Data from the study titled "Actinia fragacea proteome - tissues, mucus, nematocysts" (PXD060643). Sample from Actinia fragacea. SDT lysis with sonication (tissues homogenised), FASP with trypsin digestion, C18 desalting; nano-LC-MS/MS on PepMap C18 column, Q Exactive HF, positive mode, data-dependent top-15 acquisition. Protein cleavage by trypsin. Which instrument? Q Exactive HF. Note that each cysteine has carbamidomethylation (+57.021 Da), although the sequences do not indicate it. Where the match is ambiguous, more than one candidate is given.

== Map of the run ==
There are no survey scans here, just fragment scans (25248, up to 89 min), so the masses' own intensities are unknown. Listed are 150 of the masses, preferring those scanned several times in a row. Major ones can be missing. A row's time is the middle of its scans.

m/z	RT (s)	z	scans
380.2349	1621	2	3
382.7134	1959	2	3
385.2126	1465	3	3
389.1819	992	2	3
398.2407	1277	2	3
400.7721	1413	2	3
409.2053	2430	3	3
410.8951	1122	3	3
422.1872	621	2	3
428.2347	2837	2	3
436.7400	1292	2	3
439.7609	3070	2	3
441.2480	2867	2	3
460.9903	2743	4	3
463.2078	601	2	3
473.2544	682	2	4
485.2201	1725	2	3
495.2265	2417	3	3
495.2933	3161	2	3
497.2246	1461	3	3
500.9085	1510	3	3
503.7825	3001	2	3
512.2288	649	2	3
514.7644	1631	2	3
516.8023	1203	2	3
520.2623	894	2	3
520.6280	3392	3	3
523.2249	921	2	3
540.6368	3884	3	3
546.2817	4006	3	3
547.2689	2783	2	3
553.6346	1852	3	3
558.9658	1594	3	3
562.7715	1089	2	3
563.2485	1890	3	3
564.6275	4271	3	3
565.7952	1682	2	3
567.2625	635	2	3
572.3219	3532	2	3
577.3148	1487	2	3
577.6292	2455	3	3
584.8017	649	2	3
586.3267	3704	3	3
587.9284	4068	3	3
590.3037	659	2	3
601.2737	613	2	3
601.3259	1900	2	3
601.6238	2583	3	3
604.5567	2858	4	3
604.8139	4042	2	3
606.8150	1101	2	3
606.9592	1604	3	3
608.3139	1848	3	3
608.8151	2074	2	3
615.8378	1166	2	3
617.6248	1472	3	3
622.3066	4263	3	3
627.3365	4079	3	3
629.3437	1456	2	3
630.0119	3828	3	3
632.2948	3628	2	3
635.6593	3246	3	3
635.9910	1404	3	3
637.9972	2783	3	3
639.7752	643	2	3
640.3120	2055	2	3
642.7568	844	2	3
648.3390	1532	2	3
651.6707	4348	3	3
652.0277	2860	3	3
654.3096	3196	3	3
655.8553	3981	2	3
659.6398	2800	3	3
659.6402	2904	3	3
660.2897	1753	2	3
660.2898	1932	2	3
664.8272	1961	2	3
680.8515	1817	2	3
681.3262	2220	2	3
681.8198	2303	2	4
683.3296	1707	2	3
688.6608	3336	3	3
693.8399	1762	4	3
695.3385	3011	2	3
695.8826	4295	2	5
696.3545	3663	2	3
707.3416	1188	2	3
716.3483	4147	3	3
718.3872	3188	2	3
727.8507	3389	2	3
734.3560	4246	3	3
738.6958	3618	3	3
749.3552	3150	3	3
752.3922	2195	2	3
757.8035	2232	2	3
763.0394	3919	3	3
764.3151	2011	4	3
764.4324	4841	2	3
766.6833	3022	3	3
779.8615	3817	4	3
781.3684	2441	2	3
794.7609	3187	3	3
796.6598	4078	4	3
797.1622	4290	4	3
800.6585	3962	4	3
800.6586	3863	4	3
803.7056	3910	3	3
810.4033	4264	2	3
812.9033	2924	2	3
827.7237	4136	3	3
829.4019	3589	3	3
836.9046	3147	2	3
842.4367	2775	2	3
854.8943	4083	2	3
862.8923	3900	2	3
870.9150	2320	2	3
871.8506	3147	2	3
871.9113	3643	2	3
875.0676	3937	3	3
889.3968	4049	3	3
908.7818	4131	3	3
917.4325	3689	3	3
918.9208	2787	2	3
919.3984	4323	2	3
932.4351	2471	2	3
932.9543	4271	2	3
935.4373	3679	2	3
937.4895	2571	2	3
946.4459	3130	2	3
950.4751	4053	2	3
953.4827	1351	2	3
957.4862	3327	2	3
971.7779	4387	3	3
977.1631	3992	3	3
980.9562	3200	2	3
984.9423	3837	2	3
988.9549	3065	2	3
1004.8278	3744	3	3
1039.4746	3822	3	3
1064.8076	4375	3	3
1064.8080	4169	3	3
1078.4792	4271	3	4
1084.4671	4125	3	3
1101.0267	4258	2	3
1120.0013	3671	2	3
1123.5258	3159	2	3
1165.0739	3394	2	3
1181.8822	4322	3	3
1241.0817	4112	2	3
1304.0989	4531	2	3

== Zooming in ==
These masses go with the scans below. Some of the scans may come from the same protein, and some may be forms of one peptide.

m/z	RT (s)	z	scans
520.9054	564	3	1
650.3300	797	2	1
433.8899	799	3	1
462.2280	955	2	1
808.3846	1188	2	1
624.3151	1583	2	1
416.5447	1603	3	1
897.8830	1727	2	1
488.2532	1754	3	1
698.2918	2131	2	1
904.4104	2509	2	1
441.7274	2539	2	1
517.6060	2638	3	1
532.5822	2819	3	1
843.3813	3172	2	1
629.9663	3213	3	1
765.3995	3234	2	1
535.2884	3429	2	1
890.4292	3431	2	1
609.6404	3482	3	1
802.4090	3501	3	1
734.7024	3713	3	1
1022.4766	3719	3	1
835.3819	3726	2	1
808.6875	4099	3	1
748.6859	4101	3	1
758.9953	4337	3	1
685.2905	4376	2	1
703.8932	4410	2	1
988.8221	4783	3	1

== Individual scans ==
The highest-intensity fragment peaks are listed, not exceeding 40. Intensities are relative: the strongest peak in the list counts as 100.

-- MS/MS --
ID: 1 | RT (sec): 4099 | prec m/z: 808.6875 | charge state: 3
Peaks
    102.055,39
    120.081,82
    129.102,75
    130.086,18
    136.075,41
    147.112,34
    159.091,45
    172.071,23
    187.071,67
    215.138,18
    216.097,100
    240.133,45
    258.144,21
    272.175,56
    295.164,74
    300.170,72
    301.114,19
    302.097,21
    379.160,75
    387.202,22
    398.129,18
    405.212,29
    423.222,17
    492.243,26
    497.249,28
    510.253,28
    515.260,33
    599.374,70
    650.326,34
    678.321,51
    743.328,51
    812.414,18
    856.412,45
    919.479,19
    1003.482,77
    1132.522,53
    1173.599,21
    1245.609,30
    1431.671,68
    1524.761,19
Hits:
1) GGGEDYEDAVGELEFLNDETHK [0.90]
Ion assignments:
y1+	147.112
y6+	743.328
y7+	856.412
y8+	1003.482
y9+	1132.522
y10+	1245.609
y12+	1431.671
b3+	172.071
b4+	301.114
y1-H2O+	129.102
y1-NH3+	130.086
b5-H2O+	398.129
internal GED	302.097
immonium E	102.055
immonium F	120.081
immonium Y	136.075

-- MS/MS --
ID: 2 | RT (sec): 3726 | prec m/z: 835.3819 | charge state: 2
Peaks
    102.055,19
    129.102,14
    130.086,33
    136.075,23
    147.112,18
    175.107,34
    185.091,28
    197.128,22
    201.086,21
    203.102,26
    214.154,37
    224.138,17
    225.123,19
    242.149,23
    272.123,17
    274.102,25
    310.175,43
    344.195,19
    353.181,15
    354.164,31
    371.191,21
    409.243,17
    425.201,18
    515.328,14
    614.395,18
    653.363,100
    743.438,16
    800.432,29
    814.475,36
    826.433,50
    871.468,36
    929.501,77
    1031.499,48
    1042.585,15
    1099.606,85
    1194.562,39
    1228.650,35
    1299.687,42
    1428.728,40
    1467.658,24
Hits:
1) TTSGEYCAFPFVYK [0.99]
Ion assignments:
y1+	147.112
y2+	310.175
y3+	409.243
y5+	653.363
y6+	800.432
y7+	871.468
y8+	1031.499
y9+	1194.562
y12+	1467.658
b2+	203.102
y1-H2O+	129.102
y1-NH3+	130.086
b2-H2O+	185.091
b3-H2O+	272.123
a2+	175.107
internal SGE	274.102
internal PFV	344.195
immonium E	102.055
immonium Y	136.075
Looks chimeric with: QLEAEGIDAEVINLR, charge 2, m/z 835.44; its peaks: b2+ 242.149, b3+ 371.191, y4+ 515.328, y5+ 614.395, y6+ 743.438, y7+ 814.475, y8+ 929.501, y9+ 1042.585, y10+ 1099.606, y11+ 1228.650, y12+ 1299.687, y13+ 1428.728

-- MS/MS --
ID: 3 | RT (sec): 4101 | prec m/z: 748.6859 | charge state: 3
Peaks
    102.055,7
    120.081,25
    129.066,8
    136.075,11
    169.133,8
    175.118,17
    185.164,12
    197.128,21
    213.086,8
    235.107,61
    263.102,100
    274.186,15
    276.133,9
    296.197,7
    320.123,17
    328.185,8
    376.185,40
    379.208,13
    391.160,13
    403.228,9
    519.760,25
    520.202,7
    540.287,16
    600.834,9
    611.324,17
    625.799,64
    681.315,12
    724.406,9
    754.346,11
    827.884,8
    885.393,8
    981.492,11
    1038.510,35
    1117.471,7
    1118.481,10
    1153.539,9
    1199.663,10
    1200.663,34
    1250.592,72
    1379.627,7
Hits:
1) DFLVDFGAEPDGPCLAHEVR [0.99]
Ion assignments:
y1+	175.118
y2+	274.186
y3+	403.228
y4+	540.287
y5+	611.324
y6+	724.406
y8+	981.492
y9+	1038.510
y9++	519.760
y10+	1153.539
y11+	1250.592
y11++	625.799
y12+	1379.627
y14++	754.346
y15++	827.884
y16++	885.393
b2+	263.102
b3+	376.185
y12-H2O++	681.315
a2+	235.107
internal GA	129.066
internal PD	213.086
internal FGA	276.133
internal DFG	320.123
internal LVD	328.185
internal DFGA	391.160
immonium E	102.055
immonium F	120.081

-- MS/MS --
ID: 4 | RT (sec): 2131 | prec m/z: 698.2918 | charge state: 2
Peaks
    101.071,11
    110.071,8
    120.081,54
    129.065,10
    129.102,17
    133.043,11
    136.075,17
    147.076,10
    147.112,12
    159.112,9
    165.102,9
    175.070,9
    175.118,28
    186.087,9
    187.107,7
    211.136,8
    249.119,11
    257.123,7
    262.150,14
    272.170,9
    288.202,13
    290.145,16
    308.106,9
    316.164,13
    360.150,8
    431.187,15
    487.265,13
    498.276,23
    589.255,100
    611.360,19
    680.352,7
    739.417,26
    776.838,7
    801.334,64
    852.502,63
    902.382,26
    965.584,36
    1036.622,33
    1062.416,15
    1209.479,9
Hits:
1) VSFCTPDPSDDR [0.90]
Ion assignments:
y1+	175.118
y2+	290.145
y5+	589.255
y7+	801.334
y8+	902.382
y9+	1062.416
y10+	1209.479
b2+	187.107
b3-H2O+	316.164
a2+	159.112
internal FC	308.106
immonium F	120.081
immonium C(cam)	133.043

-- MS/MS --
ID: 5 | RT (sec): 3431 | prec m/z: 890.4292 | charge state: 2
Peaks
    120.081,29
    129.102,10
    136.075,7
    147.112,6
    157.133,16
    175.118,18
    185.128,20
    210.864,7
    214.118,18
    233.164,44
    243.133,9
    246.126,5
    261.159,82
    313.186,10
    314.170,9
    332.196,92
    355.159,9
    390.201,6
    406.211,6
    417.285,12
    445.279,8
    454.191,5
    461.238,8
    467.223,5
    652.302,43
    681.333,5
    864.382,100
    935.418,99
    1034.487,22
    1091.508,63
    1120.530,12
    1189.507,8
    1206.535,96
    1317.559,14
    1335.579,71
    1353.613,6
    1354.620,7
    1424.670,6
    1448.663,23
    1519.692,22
Hits:
1) FLALEN[+0.9840]GVAPDNAYER [0.99]
Ion assignments:
y1+	175.118
y3+	467.223
y5+	652.302
y7+	864.382
y8+	935.418
y9+	1034.487
y10+	1091.508
y11+	1206.535
y12+	1335.579
y13+	1448.663
y14+	1519.692
b2+	261.159
b3+	332.196
b4+	445.279
y11-NH3+	1189.507
y12-H2O+	1317.559
a2+	233.164
a4+	417.285
internal LA-CO	157.133
internal LA	185.128
internal LE	243.133
internal ALE	314.170
immonium F	120.081
immonium Y	136.075

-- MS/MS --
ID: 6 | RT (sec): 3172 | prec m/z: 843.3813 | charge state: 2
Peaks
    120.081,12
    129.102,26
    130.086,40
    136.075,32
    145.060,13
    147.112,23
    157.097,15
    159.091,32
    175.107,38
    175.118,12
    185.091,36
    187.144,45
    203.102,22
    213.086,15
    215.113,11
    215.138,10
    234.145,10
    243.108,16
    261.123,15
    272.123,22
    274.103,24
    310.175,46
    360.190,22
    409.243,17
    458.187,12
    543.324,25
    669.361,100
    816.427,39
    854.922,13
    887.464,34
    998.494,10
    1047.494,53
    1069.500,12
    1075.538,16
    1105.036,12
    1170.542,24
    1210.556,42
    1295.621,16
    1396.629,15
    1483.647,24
Compared with scan 2, the neutral mass is about 16.00 Da heavier. Shared peaks include that scan's b2+, y1+, y2+ and y3+. Shifted by that mass: scan 2's y5+ to 669.361, y6+ to 816.427, y7+ to 887.464, y8+ to 1047.494, y9+ to 1210.556.
Hits:
1) TTSGEYCAFP[+15.9949]FVYK [0.75]
Ion assignments:
y1+	147.112
y2+	310.175
y3+	409.243
y5+	669.361
y6+	816.427
y7+	887.464
y8+	1047.494
y9+	1210.556
y11+	1396.629
y12+	1483.647
b2+	203.102
y1-H2O+	129.102
y1-NH3+	130.086
b2-H2O+	185.091
b3-H2O+	272.123
b5-H2O+	458.187
a2+	175.107
internal SG	145.060
internal FP[+15.9949]	261.123
internal SGE	274.103
internal P[+15.9949]FV	360.190
immonium F	120.081
immonium Y	136.075

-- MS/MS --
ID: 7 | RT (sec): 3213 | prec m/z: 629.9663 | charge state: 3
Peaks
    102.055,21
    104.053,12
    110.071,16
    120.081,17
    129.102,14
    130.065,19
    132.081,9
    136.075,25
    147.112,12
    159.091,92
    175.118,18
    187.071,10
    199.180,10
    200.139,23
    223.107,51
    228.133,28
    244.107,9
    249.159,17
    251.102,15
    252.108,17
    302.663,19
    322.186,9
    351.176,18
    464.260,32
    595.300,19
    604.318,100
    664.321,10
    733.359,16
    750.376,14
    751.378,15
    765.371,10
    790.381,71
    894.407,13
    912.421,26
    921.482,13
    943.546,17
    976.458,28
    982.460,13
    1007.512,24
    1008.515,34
Hits:
1) HNVLMSTEWGEPNAFR [0.99]
Ion assignments:
y1+	175.118
y2+	322.186
y5+	604.318
y5++	302.663
y6+	733.359
y7+	790.381
y8+	976.458
b2+	252.108
b3+	351.176
b4+	464.260
b5+	595.300
b8+	912.421
b6-H2O+	664.321
b7-H2O+	765.371
b8-H2O+	894.407
internal GE	187.071
internal WG	244.107
immonium E	102.055
immonium M	104.053
immonium H	110.071
immonium F	120.081
immonium W	159.091

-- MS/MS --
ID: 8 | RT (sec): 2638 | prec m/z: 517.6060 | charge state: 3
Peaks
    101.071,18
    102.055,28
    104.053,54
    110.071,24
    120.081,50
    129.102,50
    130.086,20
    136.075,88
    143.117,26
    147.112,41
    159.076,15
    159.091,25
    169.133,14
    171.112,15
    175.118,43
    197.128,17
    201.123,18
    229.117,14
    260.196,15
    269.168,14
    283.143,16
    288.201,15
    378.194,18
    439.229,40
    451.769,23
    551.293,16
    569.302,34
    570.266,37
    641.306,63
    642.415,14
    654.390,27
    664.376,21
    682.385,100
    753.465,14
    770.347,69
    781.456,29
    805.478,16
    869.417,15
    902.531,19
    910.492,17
Hits:
1) ESRPVLVEAMTYR [0.99]
Ion assignments:
y1+	175.118
y3+	439.229
y4+	570.266
y5+	641.306
y6+	770.347
y7+	869.417
b5+	569.302
b6+	682.385
b7+	781.456
b8+	910.492
b5-H2O+	551.293
b6-H2O+	664.376
a1+	102.055
a6+	654.390
a7+	753.465
internal PV-CO	169.133
internal PV	197.128
internal VE-CO	201.123
internal VE	229.117
immonium M	104.053
immonium Y	136.075

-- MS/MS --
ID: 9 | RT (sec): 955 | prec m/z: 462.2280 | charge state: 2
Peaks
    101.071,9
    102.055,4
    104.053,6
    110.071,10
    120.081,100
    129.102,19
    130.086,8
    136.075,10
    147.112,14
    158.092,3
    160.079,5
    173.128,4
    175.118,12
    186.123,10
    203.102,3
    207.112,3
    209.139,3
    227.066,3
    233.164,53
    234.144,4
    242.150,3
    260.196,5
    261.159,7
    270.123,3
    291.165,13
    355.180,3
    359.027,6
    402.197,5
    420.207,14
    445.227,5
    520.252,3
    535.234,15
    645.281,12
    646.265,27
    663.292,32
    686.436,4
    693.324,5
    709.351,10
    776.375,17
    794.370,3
Hits:
1) FLQDEGSK [0.99]
Ion assignments:
y1+	147.112
y2+	234.144
y3+	291.165
y4+	420.207
y5+	535.234
y6+	663.292
y7+	776.375
b2+	261.159
y1-H2O+	129.102
y1-NH3+	130.086
y4-H2O+	402.197
y6-H2O+	645.281
y6-NH3+	646.265
a2+	233.164
internal LQ	242.150
immonium Q	101.071
immonium E	102.055
immonium F	120.081

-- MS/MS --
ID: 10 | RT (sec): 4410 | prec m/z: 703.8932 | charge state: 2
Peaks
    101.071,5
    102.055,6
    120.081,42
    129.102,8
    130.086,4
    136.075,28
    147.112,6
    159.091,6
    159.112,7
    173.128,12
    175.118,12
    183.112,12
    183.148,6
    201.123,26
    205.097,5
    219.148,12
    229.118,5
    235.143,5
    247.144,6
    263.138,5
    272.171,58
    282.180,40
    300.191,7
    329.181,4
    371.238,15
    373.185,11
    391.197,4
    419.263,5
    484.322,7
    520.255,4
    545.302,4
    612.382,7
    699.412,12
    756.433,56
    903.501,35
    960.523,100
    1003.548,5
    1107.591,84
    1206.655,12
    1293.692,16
Hits:
1) ISVFGFGSQLVPR [0.99]
Ion assignments:
y1+	175.118
y2+	272.171
y3+	371.238
y4+	484.322
y5+	612.382
y6+	699.412
y7+	756.433
y8+	903.501
y9+	960.523
y10+	1107.591
y11+	1206.655
y12+	1293.692
b2+	201.123
b3+	300.191
b2-H2O+	183.112
b3-H2O+	282.180
a2+	173.128
internal FG	205.097
internal VF-CO	219.148
internal VF	247.144
internal SQL	329.181
internal SVFG	391.197
immonium Q	101.071
immonium F	120.081

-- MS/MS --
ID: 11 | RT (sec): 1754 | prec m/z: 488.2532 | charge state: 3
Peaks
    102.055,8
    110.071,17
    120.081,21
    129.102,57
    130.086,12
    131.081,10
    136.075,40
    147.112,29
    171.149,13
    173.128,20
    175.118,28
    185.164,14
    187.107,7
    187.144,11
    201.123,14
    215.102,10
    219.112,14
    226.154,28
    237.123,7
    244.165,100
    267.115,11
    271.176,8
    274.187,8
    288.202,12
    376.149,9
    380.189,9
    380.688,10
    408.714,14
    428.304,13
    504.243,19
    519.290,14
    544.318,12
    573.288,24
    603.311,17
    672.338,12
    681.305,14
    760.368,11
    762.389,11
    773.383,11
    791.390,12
Hits:
1) KPDYVSTVDVDPK [0.99]
Ion assignments:
y1+	147.112
y2+	244.165
y5+	573.288
b2+	226.154
b4+	504.243
b5+	603.311
b7+	791.390
y1-H2O+	129.102
y1-NH3+	130.086
b6-H2O+	672.338
b7-H2O+	773.383
internal TV-CO	173.128
internal VS	187.107
internal TV	201.123
internal VD	215.102
internal PDY	376.149
immonium Y	136.075

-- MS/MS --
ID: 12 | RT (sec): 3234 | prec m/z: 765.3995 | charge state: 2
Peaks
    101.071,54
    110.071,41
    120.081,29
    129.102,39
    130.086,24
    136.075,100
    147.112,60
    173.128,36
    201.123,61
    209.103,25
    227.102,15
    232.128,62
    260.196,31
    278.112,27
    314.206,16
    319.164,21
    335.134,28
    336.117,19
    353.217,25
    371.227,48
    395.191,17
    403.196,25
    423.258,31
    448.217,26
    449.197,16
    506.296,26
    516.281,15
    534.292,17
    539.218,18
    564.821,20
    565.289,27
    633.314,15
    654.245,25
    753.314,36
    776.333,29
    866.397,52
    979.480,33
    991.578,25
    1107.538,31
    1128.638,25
Hits: none found

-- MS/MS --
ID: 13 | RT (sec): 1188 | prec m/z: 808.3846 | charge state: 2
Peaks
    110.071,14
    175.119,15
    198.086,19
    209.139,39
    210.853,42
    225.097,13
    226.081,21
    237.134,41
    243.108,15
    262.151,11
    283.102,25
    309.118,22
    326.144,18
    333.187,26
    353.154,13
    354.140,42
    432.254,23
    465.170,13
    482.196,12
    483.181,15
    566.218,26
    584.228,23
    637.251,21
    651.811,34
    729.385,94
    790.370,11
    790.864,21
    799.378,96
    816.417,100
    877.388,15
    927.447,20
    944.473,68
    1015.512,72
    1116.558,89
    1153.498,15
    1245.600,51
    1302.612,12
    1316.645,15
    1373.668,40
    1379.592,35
Hits:
1) QNGAETAQSPAEVASR [0.99]
Ion assignments:
y1+	175.119
y2+	262.151
y3+	333.187
y4+	432.254
y7+	729.385
y8+	816.417
y9+	944.473
y10+	1015.512
y11+	1116.558
y12+	1245.600
y13+	1316.645
y14+	1373.668
b2+	243.108
y9-NH3+	927.447
b2-H2O+	225.097
b2-NH3+	226.081
b3-NH3+	283.102
b4-H2O+	353.154
b4-NH3+	354.140
b5-H2O+	482.196
b5-NH3+	483.181
b6-NH3+	584.228
precursor-H2O++	799.378

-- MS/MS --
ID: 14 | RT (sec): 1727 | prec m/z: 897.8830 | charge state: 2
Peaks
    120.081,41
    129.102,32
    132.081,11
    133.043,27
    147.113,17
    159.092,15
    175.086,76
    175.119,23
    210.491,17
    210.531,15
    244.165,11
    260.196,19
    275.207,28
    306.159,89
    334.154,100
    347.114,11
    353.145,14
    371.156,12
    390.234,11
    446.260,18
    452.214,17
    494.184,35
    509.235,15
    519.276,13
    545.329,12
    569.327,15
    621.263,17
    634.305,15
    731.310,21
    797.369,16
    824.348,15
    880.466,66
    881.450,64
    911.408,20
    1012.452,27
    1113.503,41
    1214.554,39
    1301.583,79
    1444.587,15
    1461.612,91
Hits:
1) FWCSTTTNYDEDKK [0.99]
Ion assignments:
y1+	147.113
y2+	275.207
y3+	390.234
y4+	519.276
y5+	634.305
y6+	797.369
y7+	911.408
y8+	1012.452
y9+	1113.503
y10+	1214.554
y11+	1301.583
y12+	1461.612
y12++	731.310
y13++	824.348
b2+	334.154
b3+	494.184
y1-H2O+	129.102
y12-NH3+	1444.587
a2+	306.159
internal WC	347.114
immonium F	120.081
immonium C(cam)	133.043
immonium W	159.092

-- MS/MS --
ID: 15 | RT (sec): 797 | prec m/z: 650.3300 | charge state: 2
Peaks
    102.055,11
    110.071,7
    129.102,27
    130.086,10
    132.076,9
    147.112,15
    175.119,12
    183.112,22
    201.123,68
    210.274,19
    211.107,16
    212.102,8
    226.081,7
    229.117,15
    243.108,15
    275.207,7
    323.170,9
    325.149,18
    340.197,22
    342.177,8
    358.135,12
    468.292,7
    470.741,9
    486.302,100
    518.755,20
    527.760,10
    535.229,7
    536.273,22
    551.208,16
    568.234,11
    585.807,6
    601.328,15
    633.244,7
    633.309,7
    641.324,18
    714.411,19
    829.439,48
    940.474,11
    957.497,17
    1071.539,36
Hits:
1) EVNQDLDPNKK [0.99]
Ion assignments:
y1+	147.112
y2+	275.207
y4+	486.302
y5+	601.328
y6+	714.411
y7+	829.439
y8+	957.497
y9+	1071.539
y9++	536.273
y10++	585.807
b2+	229.117
y1-H2O+	129.102
y1-NH3+	130.086
y4-H2O+	468.292
y8-NH3+	940.474
y8-NH3++	470.741
y9-NH3++	527.760
b2-H2O+	211.107
b3-H2O+	325.149
b5-H2O+	568.234
a1+	102.055
a2+	201.123
precursor-H2O++	641.324
internal PN	212.102
internal NQ	243.108
internal PNK	340.197
internal VNQ	342.177
internal NQD	358.135

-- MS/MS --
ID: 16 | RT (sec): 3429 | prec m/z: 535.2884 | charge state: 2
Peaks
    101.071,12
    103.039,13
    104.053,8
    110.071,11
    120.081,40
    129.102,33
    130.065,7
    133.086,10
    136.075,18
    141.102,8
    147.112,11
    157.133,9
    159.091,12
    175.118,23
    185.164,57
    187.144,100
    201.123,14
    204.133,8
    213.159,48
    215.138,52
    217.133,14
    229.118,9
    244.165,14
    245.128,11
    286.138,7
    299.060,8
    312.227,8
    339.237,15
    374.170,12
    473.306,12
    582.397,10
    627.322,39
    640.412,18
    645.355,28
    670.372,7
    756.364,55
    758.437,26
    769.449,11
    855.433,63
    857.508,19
Hits:
1) TLVEGFFTR [0.99]
Ion assignments:
y1+	175.118
y5+	627.322
y6+	756.364
y7+	855.433
b2+	215.138
a2+	187.144
internal VE-CO	201.123
internal VE	229.118
internal VEG	286.138
immonium F	120.081
Looks chimeric with: VLVIGDLGVGK, charge 2, m/z 535.34; its peaks: y1+ 147.112, y2+ 204.133, b2+ 213.159, b3+ 312.227, y5+ 473.306, y7+ 645.355, y8+ 758.437, y9+ 857.508

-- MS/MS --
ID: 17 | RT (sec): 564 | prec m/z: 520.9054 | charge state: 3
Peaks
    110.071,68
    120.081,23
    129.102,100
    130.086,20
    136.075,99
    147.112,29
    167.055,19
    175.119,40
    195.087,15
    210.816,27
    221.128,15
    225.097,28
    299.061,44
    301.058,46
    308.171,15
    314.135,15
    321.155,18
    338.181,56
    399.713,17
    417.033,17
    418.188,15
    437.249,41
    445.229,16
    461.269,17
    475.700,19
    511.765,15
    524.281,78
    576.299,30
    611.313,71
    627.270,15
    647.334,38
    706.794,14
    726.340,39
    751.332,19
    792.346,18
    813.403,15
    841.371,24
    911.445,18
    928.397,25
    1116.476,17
Hits:
1) IGHHSTSDDSSVYR [0.99]
Ion assignments:
y1+	175.119
y2+	338.181
y3+	437.249
y4+	524.281
y5+	611.313
y6+	726.340
y7+	841.371
y8+	928.397
y10+	1116.476
y11++	627.270
b3+	308.171
b4+	445.229
b8++	418.188
b9++	475.700
y2-NH3+	321.155
internal GH	195.087
internal HS	225.097
immonium H	110.071
immonium Y	136.075

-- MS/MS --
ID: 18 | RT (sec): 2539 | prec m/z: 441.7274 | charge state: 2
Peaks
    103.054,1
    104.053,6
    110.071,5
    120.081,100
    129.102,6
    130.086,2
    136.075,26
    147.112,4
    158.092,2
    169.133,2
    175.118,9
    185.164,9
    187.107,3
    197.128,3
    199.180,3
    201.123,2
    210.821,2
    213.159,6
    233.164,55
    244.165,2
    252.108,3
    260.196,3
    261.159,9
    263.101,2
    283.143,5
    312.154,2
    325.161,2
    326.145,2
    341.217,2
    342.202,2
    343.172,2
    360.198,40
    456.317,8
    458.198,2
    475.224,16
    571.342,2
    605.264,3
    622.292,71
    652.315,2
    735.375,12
Hits:
1) FLFDGQR [0.99]
Ion assignments:
y1+	175.118
y3+	360.198
y4+	475.224
y5+	622.292
y6+	735.375
b2+	261.159
y1-NH3+	158.092
y3-NH3+	343.172
y4-NH3+	458.198
y5-NH3+	605.264
a2+	233.164
internal FD	263.101
immonium F	120.081

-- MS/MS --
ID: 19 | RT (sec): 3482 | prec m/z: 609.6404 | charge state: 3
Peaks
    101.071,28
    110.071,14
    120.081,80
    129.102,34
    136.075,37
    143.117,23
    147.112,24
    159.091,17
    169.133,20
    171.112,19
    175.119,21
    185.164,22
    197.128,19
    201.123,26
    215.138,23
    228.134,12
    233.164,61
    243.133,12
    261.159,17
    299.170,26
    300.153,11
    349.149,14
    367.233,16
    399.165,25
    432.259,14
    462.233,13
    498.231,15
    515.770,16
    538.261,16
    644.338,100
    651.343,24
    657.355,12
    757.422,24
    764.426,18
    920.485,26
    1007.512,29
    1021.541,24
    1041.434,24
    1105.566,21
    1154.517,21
Hits:
1) FIEIGIIDDEDYEKK [0.90]
Ion assignments:
y1+	147.112
y8+	1041.434
y9+	1154.517
b2+	261.159
y1-H2O+	129.102
a2+	233.164
internal EIG	300.153
immonium F	120.081
immonium Y	136.075
Looks chimeric with: IGQYIPDWVK, charge 2, m/z 609.83; its peaks: b2+ 171.112, b3+ 299.170, y3+ 432.259, b4+ 462.233, y5+ 644.338, y6+ 757.422, y7+ 920.485, y9+ 1105.566

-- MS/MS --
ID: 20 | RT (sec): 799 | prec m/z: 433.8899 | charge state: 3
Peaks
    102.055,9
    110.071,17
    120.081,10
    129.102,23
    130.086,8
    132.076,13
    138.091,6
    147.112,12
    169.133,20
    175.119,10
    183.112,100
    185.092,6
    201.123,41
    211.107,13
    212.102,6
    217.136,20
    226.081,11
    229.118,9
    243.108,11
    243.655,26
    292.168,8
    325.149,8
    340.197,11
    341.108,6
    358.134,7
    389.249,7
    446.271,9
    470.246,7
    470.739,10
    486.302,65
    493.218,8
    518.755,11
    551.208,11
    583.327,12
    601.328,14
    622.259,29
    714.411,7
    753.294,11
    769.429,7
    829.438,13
Same neutral mass as scan 15, in a different charge state and at about the same time. The peaks in common include that scan's b2+, y1+, y4+, y5+, y6+ and y7+.
Hits:
1) EVNQDLDPNKK [0.99]
Ion assignments:
y1+	147.112
y3+	389.249
y4+	486.302
y4++	243.655
y5+	601.328
y6+	714.411
y7+	829.438
b2+	229.118
y1-H2O+	129.102
y1-NH3+	130.086
y8-H2O++	470.246
y8-NH3++	470.739
b2-H2O+	211.107
b3-H2O+	325.149
a1+	102.055
a2+	201.123
internal PN	212.102
internal NQ	243.108
internal PNK	340.197
internal NQD	358.134

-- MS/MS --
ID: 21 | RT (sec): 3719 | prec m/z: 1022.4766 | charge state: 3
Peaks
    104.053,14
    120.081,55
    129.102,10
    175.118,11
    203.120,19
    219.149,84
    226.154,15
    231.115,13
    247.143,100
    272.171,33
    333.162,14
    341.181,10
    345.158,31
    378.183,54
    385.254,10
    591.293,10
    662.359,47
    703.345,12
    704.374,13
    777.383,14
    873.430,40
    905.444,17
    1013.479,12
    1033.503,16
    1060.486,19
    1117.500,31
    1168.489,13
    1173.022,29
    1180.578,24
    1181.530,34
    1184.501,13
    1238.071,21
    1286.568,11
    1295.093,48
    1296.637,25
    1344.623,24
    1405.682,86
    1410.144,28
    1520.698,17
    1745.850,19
Hits:
1) FVMVNIQDDEEPKDPQFQQDGGYIPR [0.90]
Ion assignments:
y1+	175.118
y2+	272.171
y3+	385.254
y6+	662.359
y7+	777.383
y8+	905.444
y9+	1033.503
y10+	1180.578
y12+	1405.682
y12++	703.345
y13+	1520.698
y15+	1745.850
y15++	873.430
y19++	1117.500
y20++	1181.530
y21++	1238.071
y22++	1295.093
y23++	1344.623
y24++	1410.144
b2+	247.143
b3+	378.183
b5+	591.293
b6+	704.374
y20-NH3++	1173.022
y22-NH3++	1286.568
a2+	219.149
internal VM-CO	203.120
internal PK	226.154
internal VM	231.115
internal PKD	341.181
internal MVN	345.158
immonium M	104.053
immonium F	120.081

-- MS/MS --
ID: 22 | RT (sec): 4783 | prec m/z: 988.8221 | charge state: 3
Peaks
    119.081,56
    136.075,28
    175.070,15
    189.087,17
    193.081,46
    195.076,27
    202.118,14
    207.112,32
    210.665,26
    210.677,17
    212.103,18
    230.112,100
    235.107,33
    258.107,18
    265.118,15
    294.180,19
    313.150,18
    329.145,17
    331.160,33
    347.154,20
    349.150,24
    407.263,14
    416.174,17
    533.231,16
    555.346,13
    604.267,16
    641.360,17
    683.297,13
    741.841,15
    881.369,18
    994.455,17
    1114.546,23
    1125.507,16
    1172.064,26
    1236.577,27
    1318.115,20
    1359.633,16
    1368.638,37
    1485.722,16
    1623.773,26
Hits:
1) SFNPSANYLMSTSVASGILALLSTGTSTSS [0.90]
Ion assignments:
y2+	193.081
b2+	235.107
b3+	349.150
b5+	533.231
b6+	604.267
b8+	881.369
b9+	994.455
b10+	1125.507
y2-H2O+	175.070
a2+	207.112
internal STGT	347.154
immonium Y	136.075

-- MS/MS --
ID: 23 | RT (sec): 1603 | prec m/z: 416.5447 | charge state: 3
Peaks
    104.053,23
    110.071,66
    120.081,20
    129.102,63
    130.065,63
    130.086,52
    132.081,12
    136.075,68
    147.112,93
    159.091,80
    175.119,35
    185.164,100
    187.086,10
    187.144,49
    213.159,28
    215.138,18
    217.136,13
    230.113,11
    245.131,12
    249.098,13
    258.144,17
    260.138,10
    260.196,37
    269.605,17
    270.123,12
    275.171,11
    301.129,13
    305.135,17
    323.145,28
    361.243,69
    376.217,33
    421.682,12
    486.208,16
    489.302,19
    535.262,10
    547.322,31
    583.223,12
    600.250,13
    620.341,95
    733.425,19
Hits:
1) GQHYNTWTLK [0.99]
Ion assignments:
y1+	147.112
y2+	260.196
y3+	361.243
y4+	547.322
b3+	323.145
b4+	486.208
b5+	600.250
y1-H2O+	129.102
y1-NH3+	130.086
b3-H2O+	305.135
b5-NH3+	583.223
internal TL-CO	187.144
internal TL	215.138
internal HY	301.129
immonium H	110.071
immonium Y	136.075
immonium W	159.091

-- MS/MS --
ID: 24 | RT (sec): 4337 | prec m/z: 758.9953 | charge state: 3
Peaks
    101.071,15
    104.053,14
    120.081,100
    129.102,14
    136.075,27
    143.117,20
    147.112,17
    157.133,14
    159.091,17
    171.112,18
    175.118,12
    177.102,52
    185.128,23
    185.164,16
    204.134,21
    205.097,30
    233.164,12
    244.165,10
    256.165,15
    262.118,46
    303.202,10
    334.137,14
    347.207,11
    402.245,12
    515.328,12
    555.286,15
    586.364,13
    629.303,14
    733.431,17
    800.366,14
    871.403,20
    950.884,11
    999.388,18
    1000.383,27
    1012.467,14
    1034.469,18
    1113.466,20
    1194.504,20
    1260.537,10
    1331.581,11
Hits:
1) GFGLADFMNQCYANMHDVGK [0.99]
Ion assignments:
y1+	147.112
y2+	204.134
y3+	303.202
y5+	555.286
y7+	800.366
y8+	871.403
y9+	1034.469
y10+	1194.504
y16++	950.884
b2+	205.097
b3+	262.118
y1-H2O+	129.102
a2+	177.102
internal GL-CO	143.117
internal LA-CO	157.133
internal GL	171.112
internal LA	185.128
internal ADF	334.137
immonium Q	101.071
immonium M	104.053
immonium F	120.081
immonium Y	136.075

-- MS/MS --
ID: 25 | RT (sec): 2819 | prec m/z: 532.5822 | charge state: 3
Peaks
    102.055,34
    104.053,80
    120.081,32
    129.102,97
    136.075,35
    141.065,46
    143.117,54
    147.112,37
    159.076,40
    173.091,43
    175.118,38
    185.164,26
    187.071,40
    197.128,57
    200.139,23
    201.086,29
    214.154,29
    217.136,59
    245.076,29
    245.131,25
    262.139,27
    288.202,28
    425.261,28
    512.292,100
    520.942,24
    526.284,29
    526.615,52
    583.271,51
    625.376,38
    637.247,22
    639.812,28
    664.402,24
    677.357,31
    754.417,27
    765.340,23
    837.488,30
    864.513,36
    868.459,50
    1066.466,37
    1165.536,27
Hits:
1) ADMIVDSVKDMEDK [0.99]
Ion assignments:
y1+	147.112
y2+	262.139
y5+	637.247
y6+	765.340
y9+	1066.466
y10+	1165.536
y10++	583.271
y11++	639.812
b2+	187.071
y1-H2O+	129.102
a2+	159.076
immonium E	102.055
immonium M	104.053
Looks chimeric with: QLDELKNELSHLR, charge 3, m/z 532.29; its peaks: y1+ 175.118, y2+ 288.202, y3+ 425.261, y4+ 512.292, y5+ 625.376, y6+ 754.417, y7+ 868.459

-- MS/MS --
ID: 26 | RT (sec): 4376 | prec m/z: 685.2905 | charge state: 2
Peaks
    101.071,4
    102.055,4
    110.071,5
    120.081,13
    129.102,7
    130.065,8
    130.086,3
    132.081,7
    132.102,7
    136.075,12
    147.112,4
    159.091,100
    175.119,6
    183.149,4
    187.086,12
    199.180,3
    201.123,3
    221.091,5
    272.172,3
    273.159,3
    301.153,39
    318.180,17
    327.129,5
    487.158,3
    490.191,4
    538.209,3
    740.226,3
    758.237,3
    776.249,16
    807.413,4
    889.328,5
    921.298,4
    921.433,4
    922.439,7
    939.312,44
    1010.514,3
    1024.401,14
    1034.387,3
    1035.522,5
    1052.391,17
Hits:
1) YPGGDCSSDIWI [0.80]
Ion assignments:
y1+	132.102
y2+	318.180
b5+	490.191
b9+	939.312
b10+	1052.391
b9-H2O+	921.298
b10-H2O+	1034.387
a10+	1024.401
internal PGGD	327.129
internal PGGDC	487.158
immonium Y	136.075
immonium W	159.091

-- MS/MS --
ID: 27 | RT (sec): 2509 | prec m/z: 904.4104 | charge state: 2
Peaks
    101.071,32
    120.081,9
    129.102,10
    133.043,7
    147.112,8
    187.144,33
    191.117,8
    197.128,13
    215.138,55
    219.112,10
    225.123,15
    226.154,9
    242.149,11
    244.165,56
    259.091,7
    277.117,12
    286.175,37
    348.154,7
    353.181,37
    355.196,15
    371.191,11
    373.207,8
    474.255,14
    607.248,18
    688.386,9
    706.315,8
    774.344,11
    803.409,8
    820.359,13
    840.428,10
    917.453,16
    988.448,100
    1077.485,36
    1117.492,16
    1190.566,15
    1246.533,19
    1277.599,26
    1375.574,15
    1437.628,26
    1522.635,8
Hits:
1) TLAFEEQ[+0.9840]PANVNDCAK [0.99]
Ion assignments:
y1+	147.112
y5+	607.248
y6+	706.315
y10+	1117.492
y11+	1246.533
y12+	1375.574
y13+	1522.635
b2+	215.138
b3+	286.175
y1-H2O+	129.102
b2-H2O+	197.128
a2+	187.144
internal AF-CO	191.117
internal AF	219.112
internal EE	259.091
internal FE	277.117
internal AFE	348.154
immonium F	120.081
immonium C(cam)	133.043

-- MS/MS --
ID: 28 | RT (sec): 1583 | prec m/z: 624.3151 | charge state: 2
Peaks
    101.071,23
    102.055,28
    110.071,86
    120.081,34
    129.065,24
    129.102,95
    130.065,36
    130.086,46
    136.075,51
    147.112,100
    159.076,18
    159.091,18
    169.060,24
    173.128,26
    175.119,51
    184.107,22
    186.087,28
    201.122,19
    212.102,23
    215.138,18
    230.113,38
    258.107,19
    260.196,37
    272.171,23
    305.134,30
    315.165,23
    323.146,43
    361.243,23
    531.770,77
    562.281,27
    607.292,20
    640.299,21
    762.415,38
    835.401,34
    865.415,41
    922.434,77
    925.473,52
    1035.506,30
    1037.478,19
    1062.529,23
Same neutral mass as scan 23, in a different charge state and at about the same time. The peaks in common include that scan's b3+, y1+, y2+ and y3+.
Hits:
1) GQHYNTWTLK [0.99]
Ion assignments:
y1+	147.112
y2+	260.196
y3+	361.243
y6+	762.415
y7+	925.473
y8+	1062.529
y8++	531.770
b2+	186.087
b3+	323.146
y1-H2O+	129.102
y1-NH3+	130.086
b2-NH3+	169.060
b3-H2O+	305.134
internal TL	215.138
immonium Q	101.071
immonium H	110.071
immonium Y	136.075
immonium W	159.091

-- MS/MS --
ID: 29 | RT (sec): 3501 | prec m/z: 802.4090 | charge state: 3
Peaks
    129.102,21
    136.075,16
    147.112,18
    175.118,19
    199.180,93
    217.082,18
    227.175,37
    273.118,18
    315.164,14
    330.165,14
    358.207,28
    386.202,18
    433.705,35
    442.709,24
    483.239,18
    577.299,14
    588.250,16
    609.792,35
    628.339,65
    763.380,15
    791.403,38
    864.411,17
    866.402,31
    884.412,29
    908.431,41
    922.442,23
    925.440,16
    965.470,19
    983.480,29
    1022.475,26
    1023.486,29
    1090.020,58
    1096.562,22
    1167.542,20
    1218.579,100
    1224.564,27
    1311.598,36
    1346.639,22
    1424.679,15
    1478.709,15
Hits:
1) ILSEIEEIAEQKNPEGESYVK [0.90]
Ion assignments:
y1+	147.112
y8+	908.431
y9+	1022.475
y13+	1478.709
y16++	925.440
y19++	1090.020
b2+	227.175
y1-H2O+	129.102
a2+	199.180
internal LSE	330.165
internal EQK	386.202
immonium Y	136.075
y9+ iso1	1023.486

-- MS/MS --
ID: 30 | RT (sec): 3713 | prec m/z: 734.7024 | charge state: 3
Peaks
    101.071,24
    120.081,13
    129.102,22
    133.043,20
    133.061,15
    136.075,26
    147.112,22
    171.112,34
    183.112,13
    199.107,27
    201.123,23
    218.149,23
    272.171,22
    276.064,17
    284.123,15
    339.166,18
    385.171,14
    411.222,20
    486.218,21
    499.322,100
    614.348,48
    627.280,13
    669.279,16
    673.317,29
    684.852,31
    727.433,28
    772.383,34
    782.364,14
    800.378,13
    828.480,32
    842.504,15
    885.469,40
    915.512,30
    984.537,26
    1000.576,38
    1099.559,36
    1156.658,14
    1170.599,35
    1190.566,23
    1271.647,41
Hits:
1) EVQENSLLVDCSTIDPAIAK [0.99]
Ion assignments:
y1+	147.112
y2+	218.149
y5+	499.322
y6+	614.348
y7+	727.433
y8+	828.480
y9+	915.512
y11+	1190.566
b4+	486.218
b7+	800.378
y1-H2O+	129.102
b3-H2O+	339.166
b6-H2O+	669.279
b7-H2O+	782.364
a2+	201.123
internal DC	276.064
internal DPA	284.123
immonium Q	101.071
immonium C(cam)	133.043
Looks chimeric with: TPTADVLVFDYTK, charge 2, m/z 735.38; its peaks: b2+ 199.107, y3+ 411.222, y5+ 673.317, y6+ 772.383, y7+ 885.469, y8+ 984.537, y9+ 1099.559, y10+ 1170.599, y11+ 1271.647

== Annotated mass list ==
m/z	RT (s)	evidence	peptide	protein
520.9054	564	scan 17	IGHHSTSDDSSVYR	2-oxoisovalerate dehydrogenase subunit alpha (A0A6P8IXV6)
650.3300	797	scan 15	EVNQDLDPNKK	Translocon-associated protein subunit gamma (A0A6P8IW79)
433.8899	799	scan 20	EVNQDLDPNKK	Translocon-associated protein subunit gamma (A0A6P8IW79)
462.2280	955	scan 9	FLQDEGSK	3-hydroxyisobutyrate dehydrogenase (A0A6P8H7F7)
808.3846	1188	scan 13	QNGAETAQSPAEVASR	3-hydroxyisobutyrate dehydrogenase (A0A6P8H7F7)
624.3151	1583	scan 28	GQHYNTWTLK	Epididymal sperm-binding protein 1-like (A0A6P8HCV8)
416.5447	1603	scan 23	GQHYNTWTLK	Epididymal sperm-binding protein 1-like (A0A6P8HCV8)
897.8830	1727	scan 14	FWCSTTTNYDEDKK	Epididymal sperm-binding protein 1-like (A0A6P8HCV8)
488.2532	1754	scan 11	KPDYVSTVDVDPK	Methanethiol oxidase (A0A6P8IIG1)
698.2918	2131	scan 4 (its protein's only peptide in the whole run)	VSFCTPDPSDDR	Protein numb homolog (A0A6P8HDJ3) (rests on one peptide)
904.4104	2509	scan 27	TLAFEEQ[+0.9840]PANVNDCAK	Uncharacterized protein LOC116307644 (A0A6P8J2I9)
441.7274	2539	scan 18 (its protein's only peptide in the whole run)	FLFDGQR	Small ubiquitin-related modifier (A0A6P8IMG7) (rests on one peptide)
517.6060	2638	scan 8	ESRPVLVEAMTYR	2-oxoisovalerate dehydrogenase subunit alpha (A0A6P8IXV6)
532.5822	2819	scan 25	ADMIVDSVKDMEDK	Hematopoietic prostaglandin D synthase-like isoform X1 (A0A6P8J0A8)
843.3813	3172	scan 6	TTSGEYCAFP[+15.9949]FVYK (uncertain)	Epididymal sperm-binding protein 1-like (A0A6P8HCV8), if the peptide is right
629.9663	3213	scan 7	HNVLMSTEWGEPNAFR	Methanethiol oxidase (A0A6P8IIG1)
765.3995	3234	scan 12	unlabelled	-
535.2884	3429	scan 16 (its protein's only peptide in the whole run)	TLVEGFFTR	ubiquitinyl hydrolase 1 (A0A6P8IRN9) (rests on one peptide)
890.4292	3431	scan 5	FLALEN[+0.9840]GVAPDNAYER	Hematopoietic prostaglandin D synthase-like isoform X1 (A0A6P8J0A8)
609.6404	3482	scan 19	FIEIGIIDDEDYEKK	Sodium/calcium exchanger 1-like (A0A6P8IEH8)
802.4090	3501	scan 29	ILSEIEEIAEQKNPEGESYVK	Medium-chain acyl-CoA ligase ACSF2, mitochondrial-like isoform X1 (A0A6P8HHW4)
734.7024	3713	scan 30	EVQENSLLVDCSTIDPAIAK	3-hydroxyisobutyrate dehydrogenase (A0A6P8H7F7)
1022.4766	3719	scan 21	FVMVNIQDDEEPKDPQFQQDGGYIPR	Thioredoxin domain-containing protein 12-like (A0A6P8HUN3)
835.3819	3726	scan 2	TTSGEYCAFPFVYK	Epididymal sperm-binding protein 1-like (A0A6P8HCV8)
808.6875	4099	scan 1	GGGEDYEDAVGELEFLNDETHK	Sodium/calcium exchanger 1-like (A0A6P8IEH8)
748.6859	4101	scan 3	DFLVDFGAEPDGPCLAHEVR	Methanethiol oxidase (A0A6P8IIG1)
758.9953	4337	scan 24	GFGLADFMNQCYANMHDVGK	2-oxoisovalerate dehydrogenase subunit alpha (A0A6P8IXV6)
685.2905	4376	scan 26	YPGGDCSSDIWI (uncertain)	Methanethiol oxidase (A0A6P8IIG1), if the peptide is right
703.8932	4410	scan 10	ISVFGFGSQLVPR	Medium-chain acyl-CoA ligase ACSF2, mitochondrial-like isoform X1 (A0A6P8HHW4)
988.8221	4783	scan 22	SFNPSANYLMSTSVASGILALLSTGTSTSS	Translocon-associated protein subunit gamma (A0A6P8IW79)

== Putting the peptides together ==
- Scans 1 and 19: 2 peptides of Sodium/calcium exchanger 1-like (LOC116300535, A0A6P8IEH8, Actinia tenebrosa). These scans cover residues 579-615 of its 921 residues.
- Scans 2, 14, 23 and 28: 3 peptides of Epididymal sperm-binding protein 1-like (LOC116287957, A0A6P8HCV8, Actinia tenebrosa). These scans cover residues 190-213 and 218-231 of its 294 residues. Scan 6 may belong here too.
- Scans 3, 7 and 11: 3 peptides of Methanethiol oxidase (LOC116301526, A0A6P8IIG1, Actinia tenebrosa). These scans cover residues 48-60, 204-219 and 449-468 of its 480 residues. Scan 26 may belong here too.
- Scans 5 and 25: 2 peptides of Hematopoietic prostaglandin D synthase-like isoform X1 (LOC116306881, A0A6P8J0A8, Actinia tenebrosa). These scans cover residues 73-88 and 91-104 of its 216 residues.
- Scans 8, 17 and 24: 3 peptides of 2-oxoisovalerate dehydrogenase subunit alpha (LOC116306359, A0A6P8IXV6, Actinia tenebrosa). These scans cover residues 166-185 and 318-344 of its 444 residues.
- Scans 9, 13 and 30: 3 peptides of 3-hydroxyisobutyrate dehydrogenase (LOC116288581, A0A6P8H7F7, Actinia tenebrosa). These scans cover residues 73-88, 115-134 and 322-329 of its 329 residues.
- Scans 10 and 29: 2 peptides of Medium-chain acyl-CoA ligase ACSF2, mitochondrial-like isoform X1 (LOC116289396, A0A6P8HHW4, Actinia tenebrosa). These scans cover residues 139-159 and 327-339 of its 572 residues.
- Scans 15, 20 and 22: 2 peptides of Translocon-associated protein subunit gamma (LOC116305536, A0A6P8IW79, Actinia tenebrosa). These scans cover residues 97-107 and 155-184 of its 184 residues.